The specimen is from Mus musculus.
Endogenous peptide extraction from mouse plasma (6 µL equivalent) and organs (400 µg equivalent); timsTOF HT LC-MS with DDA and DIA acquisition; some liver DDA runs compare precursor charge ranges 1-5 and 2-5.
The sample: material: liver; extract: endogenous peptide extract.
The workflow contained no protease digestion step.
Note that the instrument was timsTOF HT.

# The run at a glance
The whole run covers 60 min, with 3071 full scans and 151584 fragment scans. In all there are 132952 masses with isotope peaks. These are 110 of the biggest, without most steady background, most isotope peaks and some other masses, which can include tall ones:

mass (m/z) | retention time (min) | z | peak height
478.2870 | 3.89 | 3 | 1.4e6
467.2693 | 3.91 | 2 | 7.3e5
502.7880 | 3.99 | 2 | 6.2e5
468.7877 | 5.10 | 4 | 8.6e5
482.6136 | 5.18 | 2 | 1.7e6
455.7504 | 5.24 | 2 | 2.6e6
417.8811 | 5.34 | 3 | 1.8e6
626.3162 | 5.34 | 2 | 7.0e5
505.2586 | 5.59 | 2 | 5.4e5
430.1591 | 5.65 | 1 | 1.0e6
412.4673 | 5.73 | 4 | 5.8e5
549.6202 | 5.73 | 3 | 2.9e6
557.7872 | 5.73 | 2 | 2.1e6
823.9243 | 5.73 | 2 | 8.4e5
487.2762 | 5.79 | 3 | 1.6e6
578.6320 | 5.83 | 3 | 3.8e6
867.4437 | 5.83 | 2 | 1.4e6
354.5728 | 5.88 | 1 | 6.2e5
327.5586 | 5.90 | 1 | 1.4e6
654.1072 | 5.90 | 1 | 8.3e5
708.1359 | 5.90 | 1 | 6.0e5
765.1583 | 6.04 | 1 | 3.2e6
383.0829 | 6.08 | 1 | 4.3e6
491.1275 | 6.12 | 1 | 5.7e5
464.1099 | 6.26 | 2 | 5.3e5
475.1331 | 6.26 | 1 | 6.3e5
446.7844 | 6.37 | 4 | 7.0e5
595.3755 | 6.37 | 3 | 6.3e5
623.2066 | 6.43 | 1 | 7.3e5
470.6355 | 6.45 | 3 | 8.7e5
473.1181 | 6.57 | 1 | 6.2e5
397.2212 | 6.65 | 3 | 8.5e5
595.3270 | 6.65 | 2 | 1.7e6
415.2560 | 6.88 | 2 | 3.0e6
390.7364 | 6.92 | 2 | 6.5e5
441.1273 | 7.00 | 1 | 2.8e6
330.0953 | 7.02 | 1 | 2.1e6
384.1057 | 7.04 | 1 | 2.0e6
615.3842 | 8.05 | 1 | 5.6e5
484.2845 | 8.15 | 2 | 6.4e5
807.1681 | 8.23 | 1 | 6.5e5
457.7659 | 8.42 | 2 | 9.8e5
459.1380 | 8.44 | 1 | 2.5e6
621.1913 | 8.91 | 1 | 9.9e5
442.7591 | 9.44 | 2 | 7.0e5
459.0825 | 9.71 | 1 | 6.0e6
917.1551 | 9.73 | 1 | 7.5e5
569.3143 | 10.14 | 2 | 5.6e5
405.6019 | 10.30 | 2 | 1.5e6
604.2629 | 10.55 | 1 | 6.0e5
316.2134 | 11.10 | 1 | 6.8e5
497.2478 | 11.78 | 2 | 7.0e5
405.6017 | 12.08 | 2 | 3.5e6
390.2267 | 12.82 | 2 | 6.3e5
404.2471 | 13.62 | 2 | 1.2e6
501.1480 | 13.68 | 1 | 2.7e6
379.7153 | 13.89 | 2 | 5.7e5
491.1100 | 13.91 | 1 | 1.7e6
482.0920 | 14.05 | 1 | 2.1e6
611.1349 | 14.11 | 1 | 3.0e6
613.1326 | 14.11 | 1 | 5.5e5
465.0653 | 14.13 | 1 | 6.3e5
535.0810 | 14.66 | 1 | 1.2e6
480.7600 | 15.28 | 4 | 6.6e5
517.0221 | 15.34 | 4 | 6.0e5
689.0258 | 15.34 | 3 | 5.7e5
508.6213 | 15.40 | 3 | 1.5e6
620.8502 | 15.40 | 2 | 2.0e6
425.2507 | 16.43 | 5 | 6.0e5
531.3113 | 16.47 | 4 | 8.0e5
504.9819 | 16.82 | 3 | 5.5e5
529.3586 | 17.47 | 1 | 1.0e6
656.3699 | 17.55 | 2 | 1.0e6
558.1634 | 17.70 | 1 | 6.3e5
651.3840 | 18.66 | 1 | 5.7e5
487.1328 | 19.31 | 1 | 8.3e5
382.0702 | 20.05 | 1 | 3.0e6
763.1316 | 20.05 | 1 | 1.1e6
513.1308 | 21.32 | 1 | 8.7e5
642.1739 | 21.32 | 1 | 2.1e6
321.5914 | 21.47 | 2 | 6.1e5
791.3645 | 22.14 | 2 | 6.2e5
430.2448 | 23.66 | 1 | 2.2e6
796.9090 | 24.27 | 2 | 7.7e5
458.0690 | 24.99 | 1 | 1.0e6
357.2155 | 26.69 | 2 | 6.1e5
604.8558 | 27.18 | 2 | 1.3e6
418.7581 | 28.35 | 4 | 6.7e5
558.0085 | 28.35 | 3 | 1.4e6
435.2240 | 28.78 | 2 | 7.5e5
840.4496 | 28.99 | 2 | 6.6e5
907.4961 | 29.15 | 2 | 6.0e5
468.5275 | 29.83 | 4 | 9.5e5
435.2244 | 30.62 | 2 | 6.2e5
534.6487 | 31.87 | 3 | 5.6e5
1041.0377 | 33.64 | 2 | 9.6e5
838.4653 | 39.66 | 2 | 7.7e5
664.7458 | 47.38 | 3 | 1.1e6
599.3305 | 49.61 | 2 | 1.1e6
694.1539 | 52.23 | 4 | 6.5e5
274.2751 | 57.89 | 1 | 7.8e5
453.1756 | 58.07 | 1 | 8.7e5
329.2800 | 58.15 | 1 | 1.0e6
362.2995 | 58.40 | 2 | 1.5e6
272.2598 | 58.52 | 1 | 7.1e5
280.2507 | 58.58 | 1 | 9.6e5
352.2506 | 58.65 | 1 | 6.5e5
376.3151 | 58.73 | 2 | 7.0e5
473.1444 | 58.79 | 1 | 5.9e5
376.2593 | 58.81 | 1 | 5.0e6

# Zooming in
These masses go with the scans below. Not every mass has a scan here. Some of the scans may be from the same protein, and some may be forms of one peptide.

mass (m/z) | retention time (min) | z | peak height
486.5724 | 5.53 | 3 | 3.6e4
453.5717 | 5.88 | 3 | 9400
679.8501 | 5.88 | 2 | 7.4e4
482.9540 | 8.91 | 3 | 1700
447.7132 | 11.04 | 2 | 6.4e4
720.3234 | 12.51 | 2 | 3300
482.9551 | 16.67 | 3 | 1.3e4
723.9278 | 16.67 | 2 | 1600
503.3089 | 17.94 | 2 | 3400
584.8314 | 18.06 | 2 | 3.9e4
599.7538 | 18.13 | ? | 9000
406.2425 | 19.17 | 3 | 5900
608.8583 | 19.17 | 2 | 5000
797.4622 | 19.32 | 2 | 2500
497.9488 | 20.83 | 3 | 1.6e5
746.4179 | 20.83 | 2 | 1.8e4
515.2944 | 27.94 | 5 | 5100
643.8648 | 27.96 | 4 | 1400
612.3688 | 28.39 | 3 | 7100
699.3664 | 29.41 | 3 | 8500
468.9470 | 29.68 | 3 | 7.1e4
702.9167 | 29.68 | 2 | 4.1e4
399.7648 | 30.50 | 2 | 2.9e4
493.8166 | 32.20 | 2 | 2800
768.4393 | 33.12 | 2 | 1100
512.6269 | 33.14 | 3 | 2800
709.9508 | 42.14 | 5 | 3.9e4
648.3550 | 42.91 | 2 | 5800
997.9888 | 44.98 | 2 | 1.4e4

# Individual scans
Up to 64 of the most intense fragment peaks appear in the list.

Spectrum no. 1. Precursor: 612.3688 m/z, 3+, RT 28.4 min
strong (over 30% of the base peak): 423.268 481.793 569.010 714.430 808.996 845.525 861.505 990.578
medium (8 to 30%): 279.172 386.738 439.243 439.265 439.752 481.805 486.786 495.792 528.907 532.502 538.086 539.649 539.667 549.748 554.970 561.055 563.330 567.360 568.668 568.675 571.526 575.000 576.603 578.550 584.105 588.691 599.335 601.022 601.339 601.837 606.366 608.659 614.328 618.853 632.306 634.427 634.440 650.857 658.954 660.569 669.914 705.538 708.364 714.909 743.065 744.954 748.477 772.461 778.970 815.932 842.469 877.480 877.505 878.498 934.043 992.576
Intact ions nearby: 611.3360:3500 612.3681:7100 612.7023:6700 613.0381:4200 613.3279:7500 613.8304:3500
Putative peptide: AFKSRISSLPNVKKFL (0.99)
Source protein: Glutathione S-transferase A2 (Gsta2, P10648) (or a close relative)
Assigned peaks: y2 279.172, y7 2+ 423.268, b8 2+ 439.243, internal PNVK 439.265, b9-H2O 2+ 486.786, b9 2+ 495.792, y14 3+ 539.667, internal PNVKK 567.360, y15 3+ 588.691, b11 2+ 601.339, b11 2+ M+1 601.837, p-H2O 3+ 606.366, y5 634.427, internal PNVKKF 714.430, b13 2+ 714.909, y13 2+ 744.954, y6 748.477, b7-H2O 772.461, b14 2+ 778.970, y14 2+ 808.996, y7 845.525, b8 877.480, b9 990.578

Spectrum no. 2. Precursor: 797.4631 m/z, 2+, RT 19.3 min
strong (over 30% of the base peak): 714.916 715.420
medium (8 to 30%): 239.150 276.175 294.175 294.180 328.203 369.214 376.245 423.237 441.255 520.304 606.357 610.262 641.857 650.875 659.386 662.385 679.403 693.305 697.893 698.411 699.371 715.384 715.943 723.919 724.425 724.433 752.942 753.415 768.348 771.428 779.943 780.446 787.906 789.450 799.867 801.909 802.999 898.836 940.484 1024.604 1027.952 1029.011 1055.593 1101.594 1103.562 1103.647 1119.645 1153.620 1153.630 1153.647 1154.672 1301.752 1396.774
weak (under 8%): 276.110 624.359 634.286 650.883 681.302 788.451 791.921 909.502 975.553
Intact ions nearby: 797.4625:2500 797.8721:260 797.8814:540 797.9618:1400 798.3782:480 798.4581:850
Putative peptide: AKQIEEARKVFKF (0.99)
Source protein: Glutathione S-transferase A2 (Gsta2, P10648)
Assigned peaks: y2 294.180, b3 328.203, y3-H2O 423.237, y3 441.255, b11-H2O 2+ 641.857, b11 2+ 650.875, y11 2+ 697.893, b6 699.371, b12 2+ 714.916, b12 2+ M+1 715.420, y12-H2O 2+ 752.942, y12-NH3 2+ 753.415, p-H2O 2+ 788.451, y8 1024.604, y9 1153.630, b10 1153.647

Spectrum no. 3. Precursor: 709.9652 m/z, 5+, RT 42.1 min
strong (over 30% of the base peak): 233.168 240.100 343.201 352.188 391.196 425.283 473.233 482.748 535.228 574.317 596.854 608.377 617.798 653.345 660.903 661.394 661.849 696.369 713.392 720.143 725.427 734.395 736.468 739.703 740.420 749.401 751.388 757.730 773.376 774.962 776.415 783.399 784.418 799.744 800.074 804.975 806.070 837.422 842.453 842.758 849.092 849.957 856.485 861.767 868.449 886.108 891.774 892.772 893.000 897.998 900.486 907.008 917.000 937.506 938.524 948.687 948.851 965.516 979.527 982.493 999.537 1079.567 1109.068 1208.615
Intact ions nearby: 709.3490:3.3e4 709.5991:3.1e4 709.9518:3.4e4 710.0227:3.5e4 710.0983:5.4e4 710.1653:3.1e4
Putative peptide: no reliable match

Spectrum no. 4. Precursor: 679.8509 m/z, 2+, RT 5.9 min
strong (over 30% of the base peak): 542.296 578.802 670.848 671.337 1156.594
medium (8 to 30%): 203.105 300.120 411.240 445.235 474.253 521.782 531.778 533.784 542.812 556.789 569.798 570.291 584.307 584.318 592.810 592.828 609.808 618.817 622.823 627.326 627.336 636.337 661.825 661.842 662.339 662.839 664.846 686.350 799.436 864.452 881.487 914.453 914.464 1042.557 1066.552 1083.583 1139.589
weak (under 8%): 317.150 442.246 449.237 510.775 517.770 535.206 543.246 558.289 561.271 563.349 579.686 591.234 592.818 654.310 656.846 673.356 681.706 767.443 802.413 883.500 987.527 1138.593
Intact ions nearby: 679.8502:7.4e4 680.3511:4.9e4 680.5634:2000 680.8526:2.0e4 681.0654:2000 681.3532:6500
Putative peptide: QM[Oxidation]RQIIQQNPS (0.95)
Source protein: UV excision repair protein RAD23 homolog B (Rad23b, P54728)
Assigned peaks: y2 203.105, y3-NH3 300.120, y3 317.150, b7-NH3 2+ 449.237, b8 2+ 521.782, y9-NH3 2+ 533.784, y9 2+ 542.296, b4-NH3 543.246, b9-H2O 2+ 569.798, b9-NH3 2+ 570.291, b9 2+ 578.802, b10-NH3 2+ 618.817, b10 2+ 627.326, p-H2O 2+ 670.848, p-NH3 2+ 671.337, b5 673.356, y6 686.350, y7 799.436, b8 1042.557, y9-NH3 1066.552, y9 1083.583, b9-H2O 1138.593, b9-NH3 1139.589, b9 1156.594

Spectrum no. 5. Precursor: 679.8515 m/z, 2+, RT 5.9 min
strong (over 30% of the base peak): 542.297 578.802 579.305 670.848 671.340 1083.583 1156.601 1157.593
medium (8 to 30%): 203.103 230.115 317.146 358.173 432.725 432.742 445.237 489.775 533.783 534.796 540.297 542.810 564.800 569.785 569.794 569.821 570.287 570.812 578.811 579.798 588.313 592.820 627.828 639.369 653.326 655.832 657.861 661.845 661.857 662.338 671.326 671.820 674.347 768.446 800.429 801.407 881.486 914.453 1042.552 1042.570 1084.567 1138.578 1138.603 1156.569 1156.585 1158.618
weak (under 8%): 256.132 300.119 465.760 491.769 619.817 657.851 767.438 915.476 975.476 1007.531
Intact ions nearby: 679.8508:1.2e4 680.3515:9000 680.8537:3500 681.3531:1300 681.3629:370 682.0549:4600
Same precursor as scan 4 and at about the same time. Recurring here: scan 4's b8, b9, b9 2+, y2, y3, y9 and y9 2+.
Putative peptide: QM[Oxidation]RQIIQQNPS (0.65)
Source protein: UV excision repair protein RAD23 homolog B (Rad23b, P54728), if the peptide is right
Assigned peaks: y2 203.103, y3-NH3 300.119, y3 317.146, y9-NH3 2+ 533.783, y9 2+ 542.297, b9-H2O 2+ 569.794, b9-NH3 2+ 570.287, b9 2+ 578.802, p-H2O 2+ 670.848, p-NH3 2+ 671.326, b8 1042.552, y9 1083.583, b9-H2O 1138.578, b9 1156.585

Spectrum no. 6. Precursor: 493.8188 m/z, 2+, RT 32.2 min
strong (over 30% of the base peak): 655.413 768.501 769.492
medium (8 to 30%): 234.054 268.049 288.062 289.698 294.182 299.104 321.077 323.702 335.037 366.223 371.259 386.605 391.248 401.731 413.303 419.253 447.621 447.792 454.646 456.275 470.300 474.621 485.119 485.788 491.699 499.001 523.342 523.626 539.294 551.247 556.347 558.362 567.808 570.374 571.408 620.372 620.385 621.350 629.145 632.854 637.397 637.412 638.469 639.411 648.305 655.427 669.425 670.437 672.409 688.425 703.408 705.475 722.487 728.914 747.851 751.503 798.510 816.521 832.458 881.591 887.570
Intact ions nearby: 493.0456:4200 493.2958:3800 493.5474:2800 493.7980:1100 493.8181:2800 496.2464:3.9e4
Putative peptide: VAKVGISLLS (0.99)
Source protein: Transmembrane protein 14C (Tmem14c, Q9CQN6)
Assigned peaks: y4 419.253, b7-H2O 637.397, b7 655.413, y7 688.425, b8 768.501, y8-H2O 798.510, y8 816.521, b9 881.591, y9 887.570

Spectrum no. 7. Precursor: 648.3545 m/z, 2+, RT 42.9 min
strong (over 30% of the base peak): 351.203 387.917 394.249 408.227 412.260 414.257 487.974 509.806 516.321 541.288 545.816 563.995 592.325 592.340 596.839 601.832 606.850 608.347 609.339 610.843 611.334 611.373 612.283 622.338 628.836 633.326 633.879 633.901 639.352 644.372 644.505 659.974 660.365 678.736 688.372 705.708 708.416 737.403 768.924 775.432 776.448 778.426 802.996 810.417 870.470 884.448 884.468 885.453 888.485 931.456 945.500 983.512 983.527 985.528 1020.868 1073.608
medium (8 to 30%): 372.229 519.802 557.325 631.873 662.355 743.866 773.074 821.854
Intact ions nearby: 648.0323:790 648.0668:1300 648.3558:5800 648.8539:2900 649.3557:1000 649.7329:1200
Putative peptide: [Acetyl]-AAKVFESIGKFG (0.99)
Source protein: Prohibitin 1 (Phb1, P67778)
Assigned peaks: y3 351.203, b4-H2O 394.249, y4 408.227, b4 412.260, b11-H2O 2+ 601.832, y6 608.347, b11 2+ 610.843, p-H2O 2+ 639.352, b6 688.372, b8-H2O 870.470, y8 884.448, b8 888.485, b9 945.500, y9 983.527, b10 1073.608

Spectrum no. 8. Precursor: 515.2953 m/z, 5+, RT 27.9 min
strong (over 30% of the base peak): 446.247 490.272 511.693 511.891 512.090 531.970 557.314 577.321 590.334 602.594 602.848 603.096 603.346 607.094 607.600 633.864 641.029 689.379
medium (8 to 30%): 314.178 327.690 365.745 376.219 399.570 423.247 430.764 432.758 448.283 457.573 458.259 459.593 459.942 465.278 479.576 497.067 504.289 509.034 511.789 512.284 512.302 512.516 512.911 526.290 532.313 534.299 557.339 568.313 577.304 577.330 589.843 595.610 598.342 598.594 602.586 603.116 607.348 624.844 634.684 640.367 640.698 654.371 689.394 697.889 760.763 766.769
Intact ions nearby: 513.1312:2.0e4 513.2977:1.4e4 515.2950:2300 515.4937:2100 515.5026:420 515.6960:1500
Putative peptide: GSQRKPPLDAKQIEEARKVFKF (0.90)
Source protein: Glutathione S-transferase A2 (Gsta2, P10648)
Assigned peaks: b6 2+ 327.690, b7 2+ 376.219, b8 2+ 432.758, y7 2+ 448.283, b9 2+ 490.272, y8-NH3 2+ 504.289, p-H2O 5+ 511.693, p-NH3 5+ 511.891, p-NH3 5+ M+1 512.090, y13 3+ 531.970, b5 557.314, y9-H2O 2+ 568.313, y9 2+ 577.321, b11 2+ 589.843, y10 2+ 633.864, y16 3+ 640.367, y16 3+ M+1 640.698, y16 3+ M+2 641.029, b6 654.371, y11-NH3 2+ 689.379, y11 2+ 697.889

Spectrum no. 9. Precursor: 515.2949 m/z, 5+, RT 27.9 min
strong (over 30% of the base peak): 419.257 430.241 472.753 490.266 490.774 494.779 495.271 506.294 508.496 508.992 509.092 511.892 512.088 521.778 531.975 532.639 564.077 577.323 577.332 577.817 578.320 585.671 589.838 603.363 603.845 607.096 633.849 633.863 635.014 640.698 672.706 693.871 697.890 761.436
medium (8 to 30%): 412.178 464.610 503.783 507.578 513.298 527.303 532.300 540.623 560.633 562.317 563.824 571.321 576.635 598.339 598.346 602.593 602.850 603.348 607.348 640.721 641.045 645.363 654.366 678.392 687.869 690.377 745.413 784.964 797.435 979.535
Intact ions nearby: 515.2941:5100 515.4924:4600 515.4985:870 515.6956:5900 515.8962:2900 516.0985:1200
Same precursor as scan 8 and at about the same time. Recurring here: scan 8's b6, b9 2+, b11 2+, y9 2+, y10 2+, y11 2+ and y13 3+.
Putative peptide: GSQRKPPLDAKQIEEARKVFKF (0.90)
Source protein: Glutathione S-transferase A2 (Gsta2, P10648)
Assigned peaks: b9 2+ 490.266, p-NH3 5+ 511.892, p-NH3 5+ M+1 512.088, y13 3+ 531.975, y9 2+ 577.323, b11 2+ 589.838, y10 2+ 633.863, b12-NH3 2+ 645.363, b6 654.366, y17 3+ 672.706, b18 3+ 678.392, y11 2+ 697.890, b9 979.535

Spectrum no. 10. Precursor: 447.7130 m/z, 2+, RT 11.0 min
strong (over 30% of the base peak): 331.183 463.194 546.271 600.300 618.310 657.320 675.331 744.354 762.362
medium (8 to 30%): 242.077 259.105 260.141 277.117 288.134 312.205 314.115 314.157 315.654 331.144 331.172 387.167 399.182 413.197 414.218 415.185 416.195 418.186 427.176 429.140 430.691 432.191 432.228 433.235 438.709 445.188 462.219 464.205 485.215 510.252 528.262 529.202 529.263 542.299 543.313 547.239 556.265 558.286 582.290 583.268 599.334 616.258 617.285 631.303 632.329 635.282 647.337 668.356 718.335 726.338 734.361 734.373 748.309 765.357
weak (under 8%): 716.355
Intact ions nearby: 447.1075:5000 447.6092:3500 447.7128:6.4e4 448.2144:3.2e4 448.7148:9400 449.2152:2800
Putative peptide: KMATWGSN (0.99)
Source protein: Glutathione S-transferase Mu 7 (Gstm7, Q80W21)
Assigned peaks: y3-H2O 259.105, b2 260.141, y3 277.117, internal TW 288.134, b3-NH3 314.157, internal WGS 331.144, b3 331.183, b4-H2O 414.218, internal ATWG 416.195, internal TWGS 432.191, b4 432.228, p-H2O 2+ 438.709, y4-H2O 445.188, y4 463.194, b5-H2O 600.300, b5 618.310, y6 635.282, a6 647.337, b6-H2O 657.320, b6 675.331, a7 734.373, b7-H2O 744.354, y7-H2O 748.309, b7 762.362

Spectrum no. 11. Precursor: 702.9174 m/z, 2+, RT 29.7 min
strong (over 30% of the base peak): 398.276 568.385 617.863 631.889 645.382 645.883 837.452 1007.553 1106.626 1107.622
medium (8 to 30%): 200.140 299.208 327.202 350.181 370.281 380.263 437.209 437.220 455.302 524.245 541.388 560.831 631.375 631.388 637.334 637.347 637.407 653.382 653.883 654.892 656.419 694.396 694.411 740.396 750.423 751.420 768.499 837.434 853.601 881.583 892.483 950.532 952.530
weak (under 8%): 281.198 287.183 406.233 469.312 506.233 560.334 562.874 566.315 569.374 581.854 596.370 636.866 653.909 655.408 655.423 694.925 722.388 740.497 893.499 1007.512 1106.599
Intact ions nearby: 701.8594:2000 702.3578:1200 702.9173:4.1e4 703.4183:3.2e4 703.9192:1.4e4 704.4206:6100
Compared with scan 6, the neutral mass is about 418.20 Da heavier. Recurring here: that scan's b7, b8 and b9. Moved by the same mass: that scan's y4 to 837.452 (y8 here), y7 to 1106.626 (y11 here).
Putative peptide: VAKVGISLLSSPHP (0.99)
Source protein: Transmembrane protein 14C (Tmem14c, Q9CQN6)
Assigned peaks: internal AK 200.140, b3-H2O 281.198, b3 299.208, y3 350.181, a4 370.281, b4-H2O 380.263, b4 398.276, y4 437.209, b5 455.302, y5-H2O 506.233, y5 524.245, b6 568.385, y12 2+ 617.863, b13-NH3 2+ 636.866, y6 637.334, b7-H2O 637.407, b13 2+ 645.382, b13 2+ M+1 645.883, y13 2+ 653.382, y13 2+ M+1 653.883, b7 655.408, p-NH3 2+ 694.396, y7 750.423, b8 768.499, y8 837.452, b9 881.583, y9 950.532, y10 1007.553, y11 1106.626, y11 M+1 1107.622

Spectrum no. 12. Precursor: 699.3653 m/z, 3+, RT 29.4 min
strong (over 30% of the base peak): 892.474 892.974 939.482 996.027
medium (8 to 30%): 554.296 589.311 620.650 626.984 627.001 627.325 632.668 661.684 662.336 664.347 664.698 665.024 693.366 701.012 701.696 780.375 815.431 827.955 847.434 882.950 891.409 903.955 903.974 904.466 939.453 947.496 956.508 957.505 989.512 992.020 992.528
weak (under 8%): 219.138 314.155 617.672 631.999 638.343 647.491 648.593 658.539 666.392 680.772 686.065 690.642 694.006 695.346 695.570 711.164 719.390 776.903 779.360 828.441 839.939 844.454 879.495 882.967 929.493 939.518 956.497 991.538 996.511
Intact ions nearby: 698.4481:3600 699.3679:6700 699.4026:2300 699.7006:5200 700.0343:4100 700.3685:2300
Putative peptide: [Acetyl]-AAQESLHVKTPLRDSMALS (0.99)
Source protein: L-serine dehydratase/L-threonine deaminase (Sds, Q8VBT2)
Assigned peaks: y2 219.138, b10 2+ 554.296, y18 3+ 661.684, p-H2O 3+ 693.366, y13-NH3 2+ 719.390, b7 779.360, y15 2+ 827.955, y16 2+ 892.474, y16 2+ M+1 892.974, b16 2+ 903.955, b17 2+ 939.482, y17-H2O 2+ 947.496, y17 2+ 956.497, y9 989.512, y18 2+ 992.020, y18 2+ M+1 992.528, b18 2+ 996.027

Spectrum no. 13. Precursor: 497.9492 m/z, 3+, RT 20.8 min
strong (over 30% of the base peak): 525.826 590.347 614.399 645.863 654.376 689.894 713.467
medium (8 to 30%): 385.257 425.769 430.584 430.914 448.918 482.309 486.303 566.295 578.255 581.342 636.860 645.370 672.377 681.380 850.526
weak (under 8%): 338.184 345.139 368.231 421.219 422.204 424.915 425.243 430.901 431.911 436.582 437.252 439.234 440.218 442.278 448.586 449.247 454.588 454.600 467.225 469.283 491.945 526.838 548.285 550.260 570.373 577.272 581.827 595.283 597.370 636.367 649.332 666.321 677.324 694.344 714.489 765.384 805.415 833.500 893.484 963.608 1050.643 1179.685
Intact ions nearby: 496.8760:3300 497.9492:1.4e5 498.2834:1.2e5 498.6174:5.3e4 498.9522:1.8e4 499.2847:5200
Relative to scan 12, the neutral mass is about 604.25 Da lighter. Shifted by that mass, divided by the ion's charge: that scan's y9 to 385.257 (y3 here), y15 2+ to 525.826 (y9 2+ here), y16 2+ to 590.347 (y10 2+ here), y17 2+ to 654.376 (y11 2+ here), y18 2+ to 689.894 (y12 2+ here).
Putative peptide: [Acetyl]-AAQESLHVKTPLR (0.99)
Source protein: L-serine dehydratase/L-threonine deaminase (Sds, Q8VBT2)
Assigned peaks: internal SLH 338.184, internal QES 345.139, y3-NH3 368.231, y3 385.257, y7 2+ 425.769, internal SLHV 437.252, internal ESLH 467.225, y8 2+ 482.309, y4 486.303, p-H2O 3+ 491.945, y9 2+ 525.826, y10-H2O 2+ 581.342, y10-NH3 2+ 581.827, y10 2+ 590.347, y5-NH3 597.370, y5 614.399, y11-H2O 2+ 645.370, y11-NH3 2+ 645.863, y11 2+ 654.376, y12-NH3 2+ 681.380, y12 2+ 689.894, y6 713.467, y7-NH3 833.500, y7 850.526, y8 963.608, y9 1050.643, y10 1179.685

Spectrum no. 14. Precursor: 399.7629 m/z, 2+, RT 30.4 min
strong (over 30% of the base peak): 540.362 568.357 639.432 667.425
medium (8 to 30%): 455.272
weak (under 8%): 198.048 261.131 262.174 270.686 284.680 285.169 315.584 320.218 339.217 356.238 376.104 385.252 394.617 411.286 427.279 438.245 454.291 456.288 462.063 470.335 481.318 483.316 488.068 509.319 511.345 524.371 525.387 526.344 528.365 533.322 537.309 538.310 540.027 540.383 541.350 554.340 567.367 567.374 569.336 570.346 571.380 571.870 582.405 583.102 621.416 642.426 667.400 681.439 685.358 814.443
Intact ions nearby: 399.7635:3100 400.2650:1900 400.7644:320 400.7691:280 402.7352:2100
Putative peptide: RAGVALVL (0.95)
Source protein: Thioredoxin domain-containing protein 16 (Txndc16, Q7TN22)
Assigned peaks: b6 2+ 284.680, b3 285.169, a5 427.279, b5-NH3 438.245, b5 455.272, a6 540.362, b6 568.357, y6 571.380, a7 639.432, y7 642.426, b7 667.425

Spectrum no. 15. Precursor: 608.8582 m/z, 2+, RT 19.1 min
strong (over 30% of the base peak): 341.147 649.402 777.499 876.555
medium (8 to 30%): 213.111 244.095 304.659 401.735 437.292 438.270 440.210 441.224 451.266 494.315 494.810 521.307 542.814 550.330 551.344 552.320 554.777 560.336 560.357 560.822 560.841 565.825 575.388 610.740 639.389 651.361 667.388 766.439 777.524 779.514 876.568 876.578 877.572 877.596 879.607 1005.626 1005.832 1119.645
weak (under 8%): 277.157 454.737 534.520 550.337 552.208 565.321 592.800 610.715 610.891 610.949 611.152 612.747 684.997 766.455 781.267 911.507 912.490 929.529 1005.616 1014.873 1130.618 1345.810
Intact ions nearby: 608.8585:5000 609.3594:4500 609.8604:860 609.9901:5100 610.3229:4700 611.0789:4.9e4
Putative peptide: PNEVKVVYLR (0.99)
Source protein: Large ribosomal subunit protein uL11 (Rpl12, P35979)
Assigned peaks: b3 341.147, b4 440.210, y3 451.266, y4 550.337, y9 2+ 560.336, y9 2+ M+1 560.841, y5 649.402, b6 667.388, b7 766.439, y6 777.499, y7 876.568, b8-H2O 911.507, b8-NH3 912.490, y8 1005.616, y9 1119.645

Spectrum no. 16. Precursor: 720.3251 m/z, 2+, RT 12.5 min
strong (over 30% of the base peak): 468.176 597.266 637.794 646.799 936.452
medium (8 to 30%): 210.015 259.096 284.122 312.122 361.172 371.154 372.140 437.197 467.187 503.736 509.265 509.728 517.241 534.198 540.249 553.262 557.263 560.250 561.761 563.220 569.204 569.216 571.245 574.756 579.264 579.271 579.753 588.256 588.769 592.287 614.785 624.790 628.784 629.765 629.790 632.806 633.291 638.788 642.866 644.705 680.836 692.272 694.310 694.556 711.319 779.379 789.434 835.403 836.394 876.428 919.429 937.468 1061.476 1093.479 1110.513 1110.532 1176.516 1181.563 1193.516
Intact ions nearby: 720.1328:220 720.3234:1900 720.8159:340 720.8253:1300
Putative peptide: EEASSTGRNFNVE (0.99)
Source protein: Major urinary protein 11 (Mup11, P04938) (or a close relative)
Assigned peaks: b2 259.096, b3-H2O 312.122, y3 361.172, y9-NH3 2+ 503.736, b10 2+ 540.249, b11-H2O 2+ 588.256, b11 2+ 597.266, b12-H2O 2+ 637.794, b12 2+ 646.799, p-H2O 2+ 711.319, y7 835.403, y8-NH3 919.429, y8 936.452, b10-H2O 1061.476, y10-NH3 1093.479, y10 1110.513, y11 1181.563, b11 1193.516

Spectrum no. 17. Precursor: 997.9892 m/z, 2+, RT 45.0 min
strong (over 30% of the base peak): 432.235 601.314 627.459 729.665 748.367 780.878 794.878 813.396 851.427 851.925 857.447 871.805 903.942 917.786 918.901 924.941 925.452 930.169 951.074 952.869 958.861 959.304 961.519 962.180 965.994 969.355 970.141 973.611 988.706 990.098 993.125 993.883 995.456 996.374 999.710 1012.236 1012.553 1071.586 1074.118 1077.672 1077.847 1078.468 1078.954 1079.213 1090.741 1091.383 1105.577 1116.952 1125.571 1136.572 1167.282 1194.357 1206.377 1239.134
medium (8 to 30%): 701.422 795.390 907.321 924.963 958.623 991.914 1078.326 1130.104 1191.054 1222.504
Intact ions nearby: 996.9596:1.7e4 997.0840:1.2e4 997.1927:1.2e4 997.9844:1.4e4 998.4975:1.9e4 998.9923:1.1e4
Putative peptide: [Acetyl]-SYDRAITVFSPDGHLFQ (0.75)
Source protein: Proteasome subunit alpha type-7 (Psma7, Q9Z2U0), if the peptide is right
Assigned peaks: y5 601.314, b6 748.367, b14 2+ 794.878, y7-H2O 795.390, y7 813.396, b15 2+ 851.427, b15 2+ M+1 851.925, b16 2+ 924.963

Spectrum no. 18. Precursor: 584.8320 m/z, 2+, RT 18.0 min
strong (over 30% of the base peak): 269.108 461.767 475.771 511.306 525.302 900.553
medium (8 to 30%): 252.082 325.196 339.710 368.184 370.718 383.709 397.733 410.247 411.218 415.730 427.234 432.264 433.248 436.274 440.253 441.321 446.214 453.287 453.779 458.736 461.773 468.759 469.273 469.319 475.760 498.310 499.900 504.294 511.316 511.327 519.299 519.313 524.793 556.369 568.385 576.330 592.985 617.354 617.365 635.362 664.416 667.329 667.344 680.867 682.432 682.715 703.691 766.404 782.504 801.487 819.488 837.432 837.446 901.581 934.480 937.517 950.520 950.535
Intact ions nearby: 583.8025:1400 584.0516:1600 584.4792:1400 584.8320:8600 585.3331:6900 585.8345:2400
Putative peptide: MHVNGKVALVT (0.99)
Source protein: 15-hydroxyprostaglandin dehydrogenase [NAD(+)] (Hpgd, Q8VCC1)
Assigned peaks: b2 269.108, b3 368.184, b7 2+ 383.709, b9 2+ 475.771, y10 2+ 519.313, b10 2+ 525.302, p-NH3 2+ 576.330, b6 667.329, b7 766.404, y8 801.487, b8 837.446, y9 900.553, b9 950.520

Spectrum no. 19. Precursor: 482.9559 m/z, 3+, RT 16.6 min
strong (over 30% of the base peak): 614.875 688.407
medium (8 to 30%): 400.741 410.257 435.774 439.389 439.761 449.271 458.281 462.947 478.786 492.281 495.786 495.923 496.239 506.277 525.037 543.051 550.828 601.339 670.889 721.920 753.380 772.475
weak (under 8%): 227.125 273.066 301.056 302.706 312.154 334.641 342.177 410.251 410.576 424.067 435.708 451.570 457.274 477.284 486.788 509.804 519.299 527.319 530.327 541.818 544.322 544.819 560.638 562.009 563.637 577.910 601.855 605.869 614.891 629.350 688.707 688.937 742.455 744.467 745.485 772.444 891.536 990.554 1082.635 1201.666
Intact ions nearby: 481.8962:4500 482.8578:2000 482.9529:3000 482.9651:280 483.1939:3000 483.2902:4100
Compared with scan 1, this peptide measures about 388.24 Da lighter. Recurring here: scan 1's b9 2+ and b11 2+. Shifted by that mass, divided by the ion's charge: that scan's y7 to 457.274 (y4 here), y13 2+ to 550.828 (y10 2+ here), y14 2+ to 614.875 (y11 2+ here), y14 3+ to 410.251 (y11 3+ here).
Putative peptide: AFKSRISSLPNVK (0.99)
Source protein: Glutathione S-transferase A2 (Gsta2, P10648) (or a close relative)
Assigned peaks: y11 3+ 410.251, y4 457.274, p-NH3 3+ 477.284, b9-H2O 2+ 486.788, b9 2+ 495.786, y10-H2O 2+ 541.818, b10 2+ 544.322, b10 2+ M+1 544.819, y10 2+ 550.828, b11 2+ 601.339, y11-H2O 2+ 605.869, y11 2+ 614.875, y12 2+ 688.407, b7-H2O 772.444, b9 990.554, y10-H2O 1082.635, b11 1201.666

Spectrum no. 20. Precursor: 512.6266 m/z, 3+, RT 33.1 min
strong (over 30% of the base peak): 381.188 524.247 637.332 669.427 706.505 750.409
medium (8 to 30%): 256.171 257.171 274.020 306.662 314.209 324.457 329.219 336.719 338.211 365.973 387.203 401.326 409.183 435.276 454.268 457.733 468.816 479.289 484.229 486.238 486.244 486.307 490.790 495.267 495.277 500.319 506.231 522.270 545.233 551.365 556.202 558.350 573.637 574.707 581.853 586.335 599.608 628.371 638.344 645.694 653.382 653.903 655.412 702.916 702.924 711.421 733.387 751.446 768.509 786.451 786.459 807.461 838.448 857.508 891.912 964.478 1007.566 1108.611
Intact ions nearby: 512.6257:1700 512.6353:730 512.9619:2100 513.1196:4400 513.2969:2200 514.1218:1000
Against scan 11, the neutral mass is about 131.04 Da heavier. Shared peaks include that scan's y5, y6, y7, y10 and y13 2+. Shifted by that mass: scan 11's b5 to 586.335 (b6 here), b7 to 786.451 (b8 here).
Putative peptide: MVAKVGISLLSSPHP (0.99)
Source protein: Transmembrane protein 14C (Tmem14c, Q9CQN6)
Assigned peaks: internal ISL 314.209, internal SSPH 409.183, y10-H2O 2+ 495.277, y5-H2O 506.231, y5 524.247, b6 586.335, y6 637.332, y13 2+ 653.382, y14 2+ 702.916, y7 750.409, b8 786.451, y10 1007.566

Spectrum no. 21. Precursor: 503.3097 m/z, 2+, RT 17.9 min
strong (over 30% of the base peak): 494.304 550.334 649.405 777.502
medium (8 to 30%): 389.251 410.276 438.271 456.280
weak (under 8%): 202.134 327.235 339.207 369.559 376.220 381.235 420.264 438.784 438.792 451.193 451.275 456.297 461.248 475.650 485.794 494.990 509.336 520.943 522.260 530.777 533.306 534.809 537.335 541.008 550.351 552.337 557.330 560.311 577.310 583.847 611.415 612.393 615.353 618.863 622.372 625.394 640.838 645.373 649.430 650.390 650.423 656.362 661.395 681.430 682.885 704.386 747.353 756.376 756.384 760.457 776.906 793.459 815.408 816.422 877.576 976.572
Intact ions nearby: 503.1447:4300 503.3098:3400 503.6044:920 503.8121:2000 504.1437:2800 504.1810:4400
Relative to scan 15, the neutral mass is about 211.10 Da lighter. Recurring here: that scan's y3, y4, y5 and y6. Shifted by that mass: that scan's b6 to 456.280 (b4 here).
Putative peptide: EVKVVYLR (0.99)
Source protein: Large ribosomal subunit protein uL11 (Rpl12, P35979)
Assigned peaks: b3-H2O 339.207, internal VYL 376.220, y6 2+ 389.251, b4-H2O 438.271, y7 2+ 438.784, y3 451.275, b4 456.280, p-H2O 2+ 494.304, y4-NH3 533.306, b5-H2O 537.335, y4 550.334, y5 649.405, y6-NH3 760.457, y6 777.502

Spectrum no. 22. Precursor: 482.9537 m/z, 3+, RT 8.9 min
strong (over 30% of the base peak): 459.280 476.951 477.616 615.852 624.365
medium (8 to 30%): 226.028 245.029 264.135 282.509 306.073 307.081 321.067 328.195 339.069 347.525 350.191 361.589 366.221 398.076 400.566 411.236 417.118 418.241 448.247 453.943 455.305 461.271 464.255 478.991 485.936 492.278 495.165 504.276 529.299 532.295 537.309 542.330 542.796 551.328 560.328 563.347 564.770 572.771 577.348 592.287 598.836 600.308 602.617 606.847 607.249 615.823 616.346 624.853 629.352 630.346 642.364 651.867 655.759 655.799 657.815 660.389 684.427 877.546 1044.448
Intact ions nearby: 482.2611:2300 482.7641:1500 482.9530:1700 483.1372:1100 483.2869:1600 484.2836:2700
Relative to scan 2, this peptide measures about 147.07 Da lighter. Shared peaks include scan 2's b3. Moved by the same mass, divided by the ion's charge: scan 2's b11 2+ to 577.348 (b10 2+ here), y8 to 877.546 (y7 here), y11 2+ to 624.365 (y10 2+ here).
Putative peptide: AKQIEEARKVFK (0.90)
Source protein: Glutathione S-transferase A2 (Gsta2, P10648)
Assigned peaks: b3 328.195, b6 2+ 350.191, y11 3+ 459.280, p-H2O 3+ 476.951, y9-H2O 2+ 551.328, y9 2+ 560.328, b10 2+ 577.348, y10-NH3 2+ 615.852, y10 2+ 624.365, b11-NH3 2+ 642.364, y7 877.546

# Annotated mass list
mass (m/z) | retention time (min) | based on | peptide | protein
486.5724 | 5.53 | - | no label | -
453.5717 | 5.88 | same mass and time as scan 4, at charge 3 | QM[Oxidation]RQIIQQNPS | Rad23b
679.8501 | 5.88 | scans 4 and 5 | QM[Oxidation]RQIIQQNPS | Rad23b
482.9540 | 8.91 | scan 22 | AKQIEEARKVFK | Gsta2
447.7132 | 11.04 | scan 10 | KMATWGSN | Gstm7
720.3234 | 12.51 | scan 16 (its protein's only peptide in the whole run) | EEASSTGRNFNVE | Mup11 (or a close relative) (rests on one peptide)
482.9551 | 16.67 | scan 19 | AFKSRISSLPNVK | Gsta2 (or a close relative)
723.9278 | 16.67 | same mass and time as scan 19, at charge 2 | AFKSRISSLPNVK | Gsta2 (or a close relative)
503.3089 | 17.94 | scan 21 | EVKVVYLR | Rpl12
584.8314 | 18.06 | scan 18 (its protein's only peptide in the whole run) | MHVNGKVALVT | Hpgd (rests on one peptide)
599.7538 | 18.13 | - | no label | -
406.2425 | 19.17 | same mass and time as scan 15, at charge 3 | PNEVKVVYLR | Rpl12
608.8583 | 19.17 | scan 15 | PNEVKVVYLR | Rpl12
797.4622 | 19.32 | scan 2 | AKQIEEARKVFKF | Gsta2
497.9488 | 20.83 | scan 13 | [Acetyl]-AAQESLHVKTPLR | Sds
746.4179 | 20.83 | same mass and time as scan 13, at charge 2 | [Acetyl]-AAQESLHVKTPLR | Sds
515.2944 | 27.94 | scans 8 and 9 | GSQRKPPLDAKQIEEARKVFKF | Gsta2
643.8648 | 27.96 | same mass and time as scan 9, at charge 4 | GSQRKPPLDAKQIEEARKVFKF | Gsta2
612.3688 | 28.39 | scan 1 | AFKSRISSLPNVKKFL | Gsta2 (or a close relative)
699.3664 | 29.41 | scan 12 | [Acetyl]-AAQESLHVKTPLRDSMALS | Sds
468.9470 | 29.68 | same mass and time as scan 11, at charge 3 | VAKVGISLLSSPHP | Tmem14c
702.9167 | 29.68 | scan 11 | VAKVGISLLSSPHP | Tmem14c
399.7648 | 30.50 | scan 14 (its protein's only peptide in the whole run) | RAGVALVL | Txndc16 (rests on one peptide)
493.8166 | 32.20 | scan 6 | VAKVGISLLS | Tmem14c
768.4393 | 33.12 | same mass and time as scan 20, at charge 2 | MVAKVGISLLSSPHP | Tmem14c
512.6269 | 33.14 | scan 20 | MVAKVGISLLSSPHP | Tmem14c
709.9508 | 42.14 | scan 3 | no label | -
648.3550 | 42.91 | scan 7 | [Acetyl]-AAKVFESIGKFG | Phb1
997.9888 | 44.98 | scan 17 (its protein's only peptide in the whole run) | [Acetyl]-SYDRAITVFSPDGHLFQ (uncertain) | Psma7, if the peptide is right (rests on one peptide)

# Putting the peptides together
- Scans 1, 2, 8, 9, 19 and 22: 5 peptides of Glutathione S-transferase A2 (Gsta2, P10648). These scans cover residues 183-198 and 201-222 of its 222 residues. 2 of the peptides could also come from a close relative.
- Scans 6, 11 and 20: 3 peptides of Transmembrane protein 14C (Tmem14c, Q9CQN6). These scans cover residues 100-114 of its 114 residues.
- Scans 12 and 13: 2 peptides of L-serine dehydratase/L-threonine deaminase (Sds, Q8VBT2). These scans cover residues 2-20 of its 327 residues.
- Scans 15 and 21: 2 peptides of Large ribosomal subunit protein uL11 (Rpl12, P35979). These scans cover residues 7-16 of its 165 residues.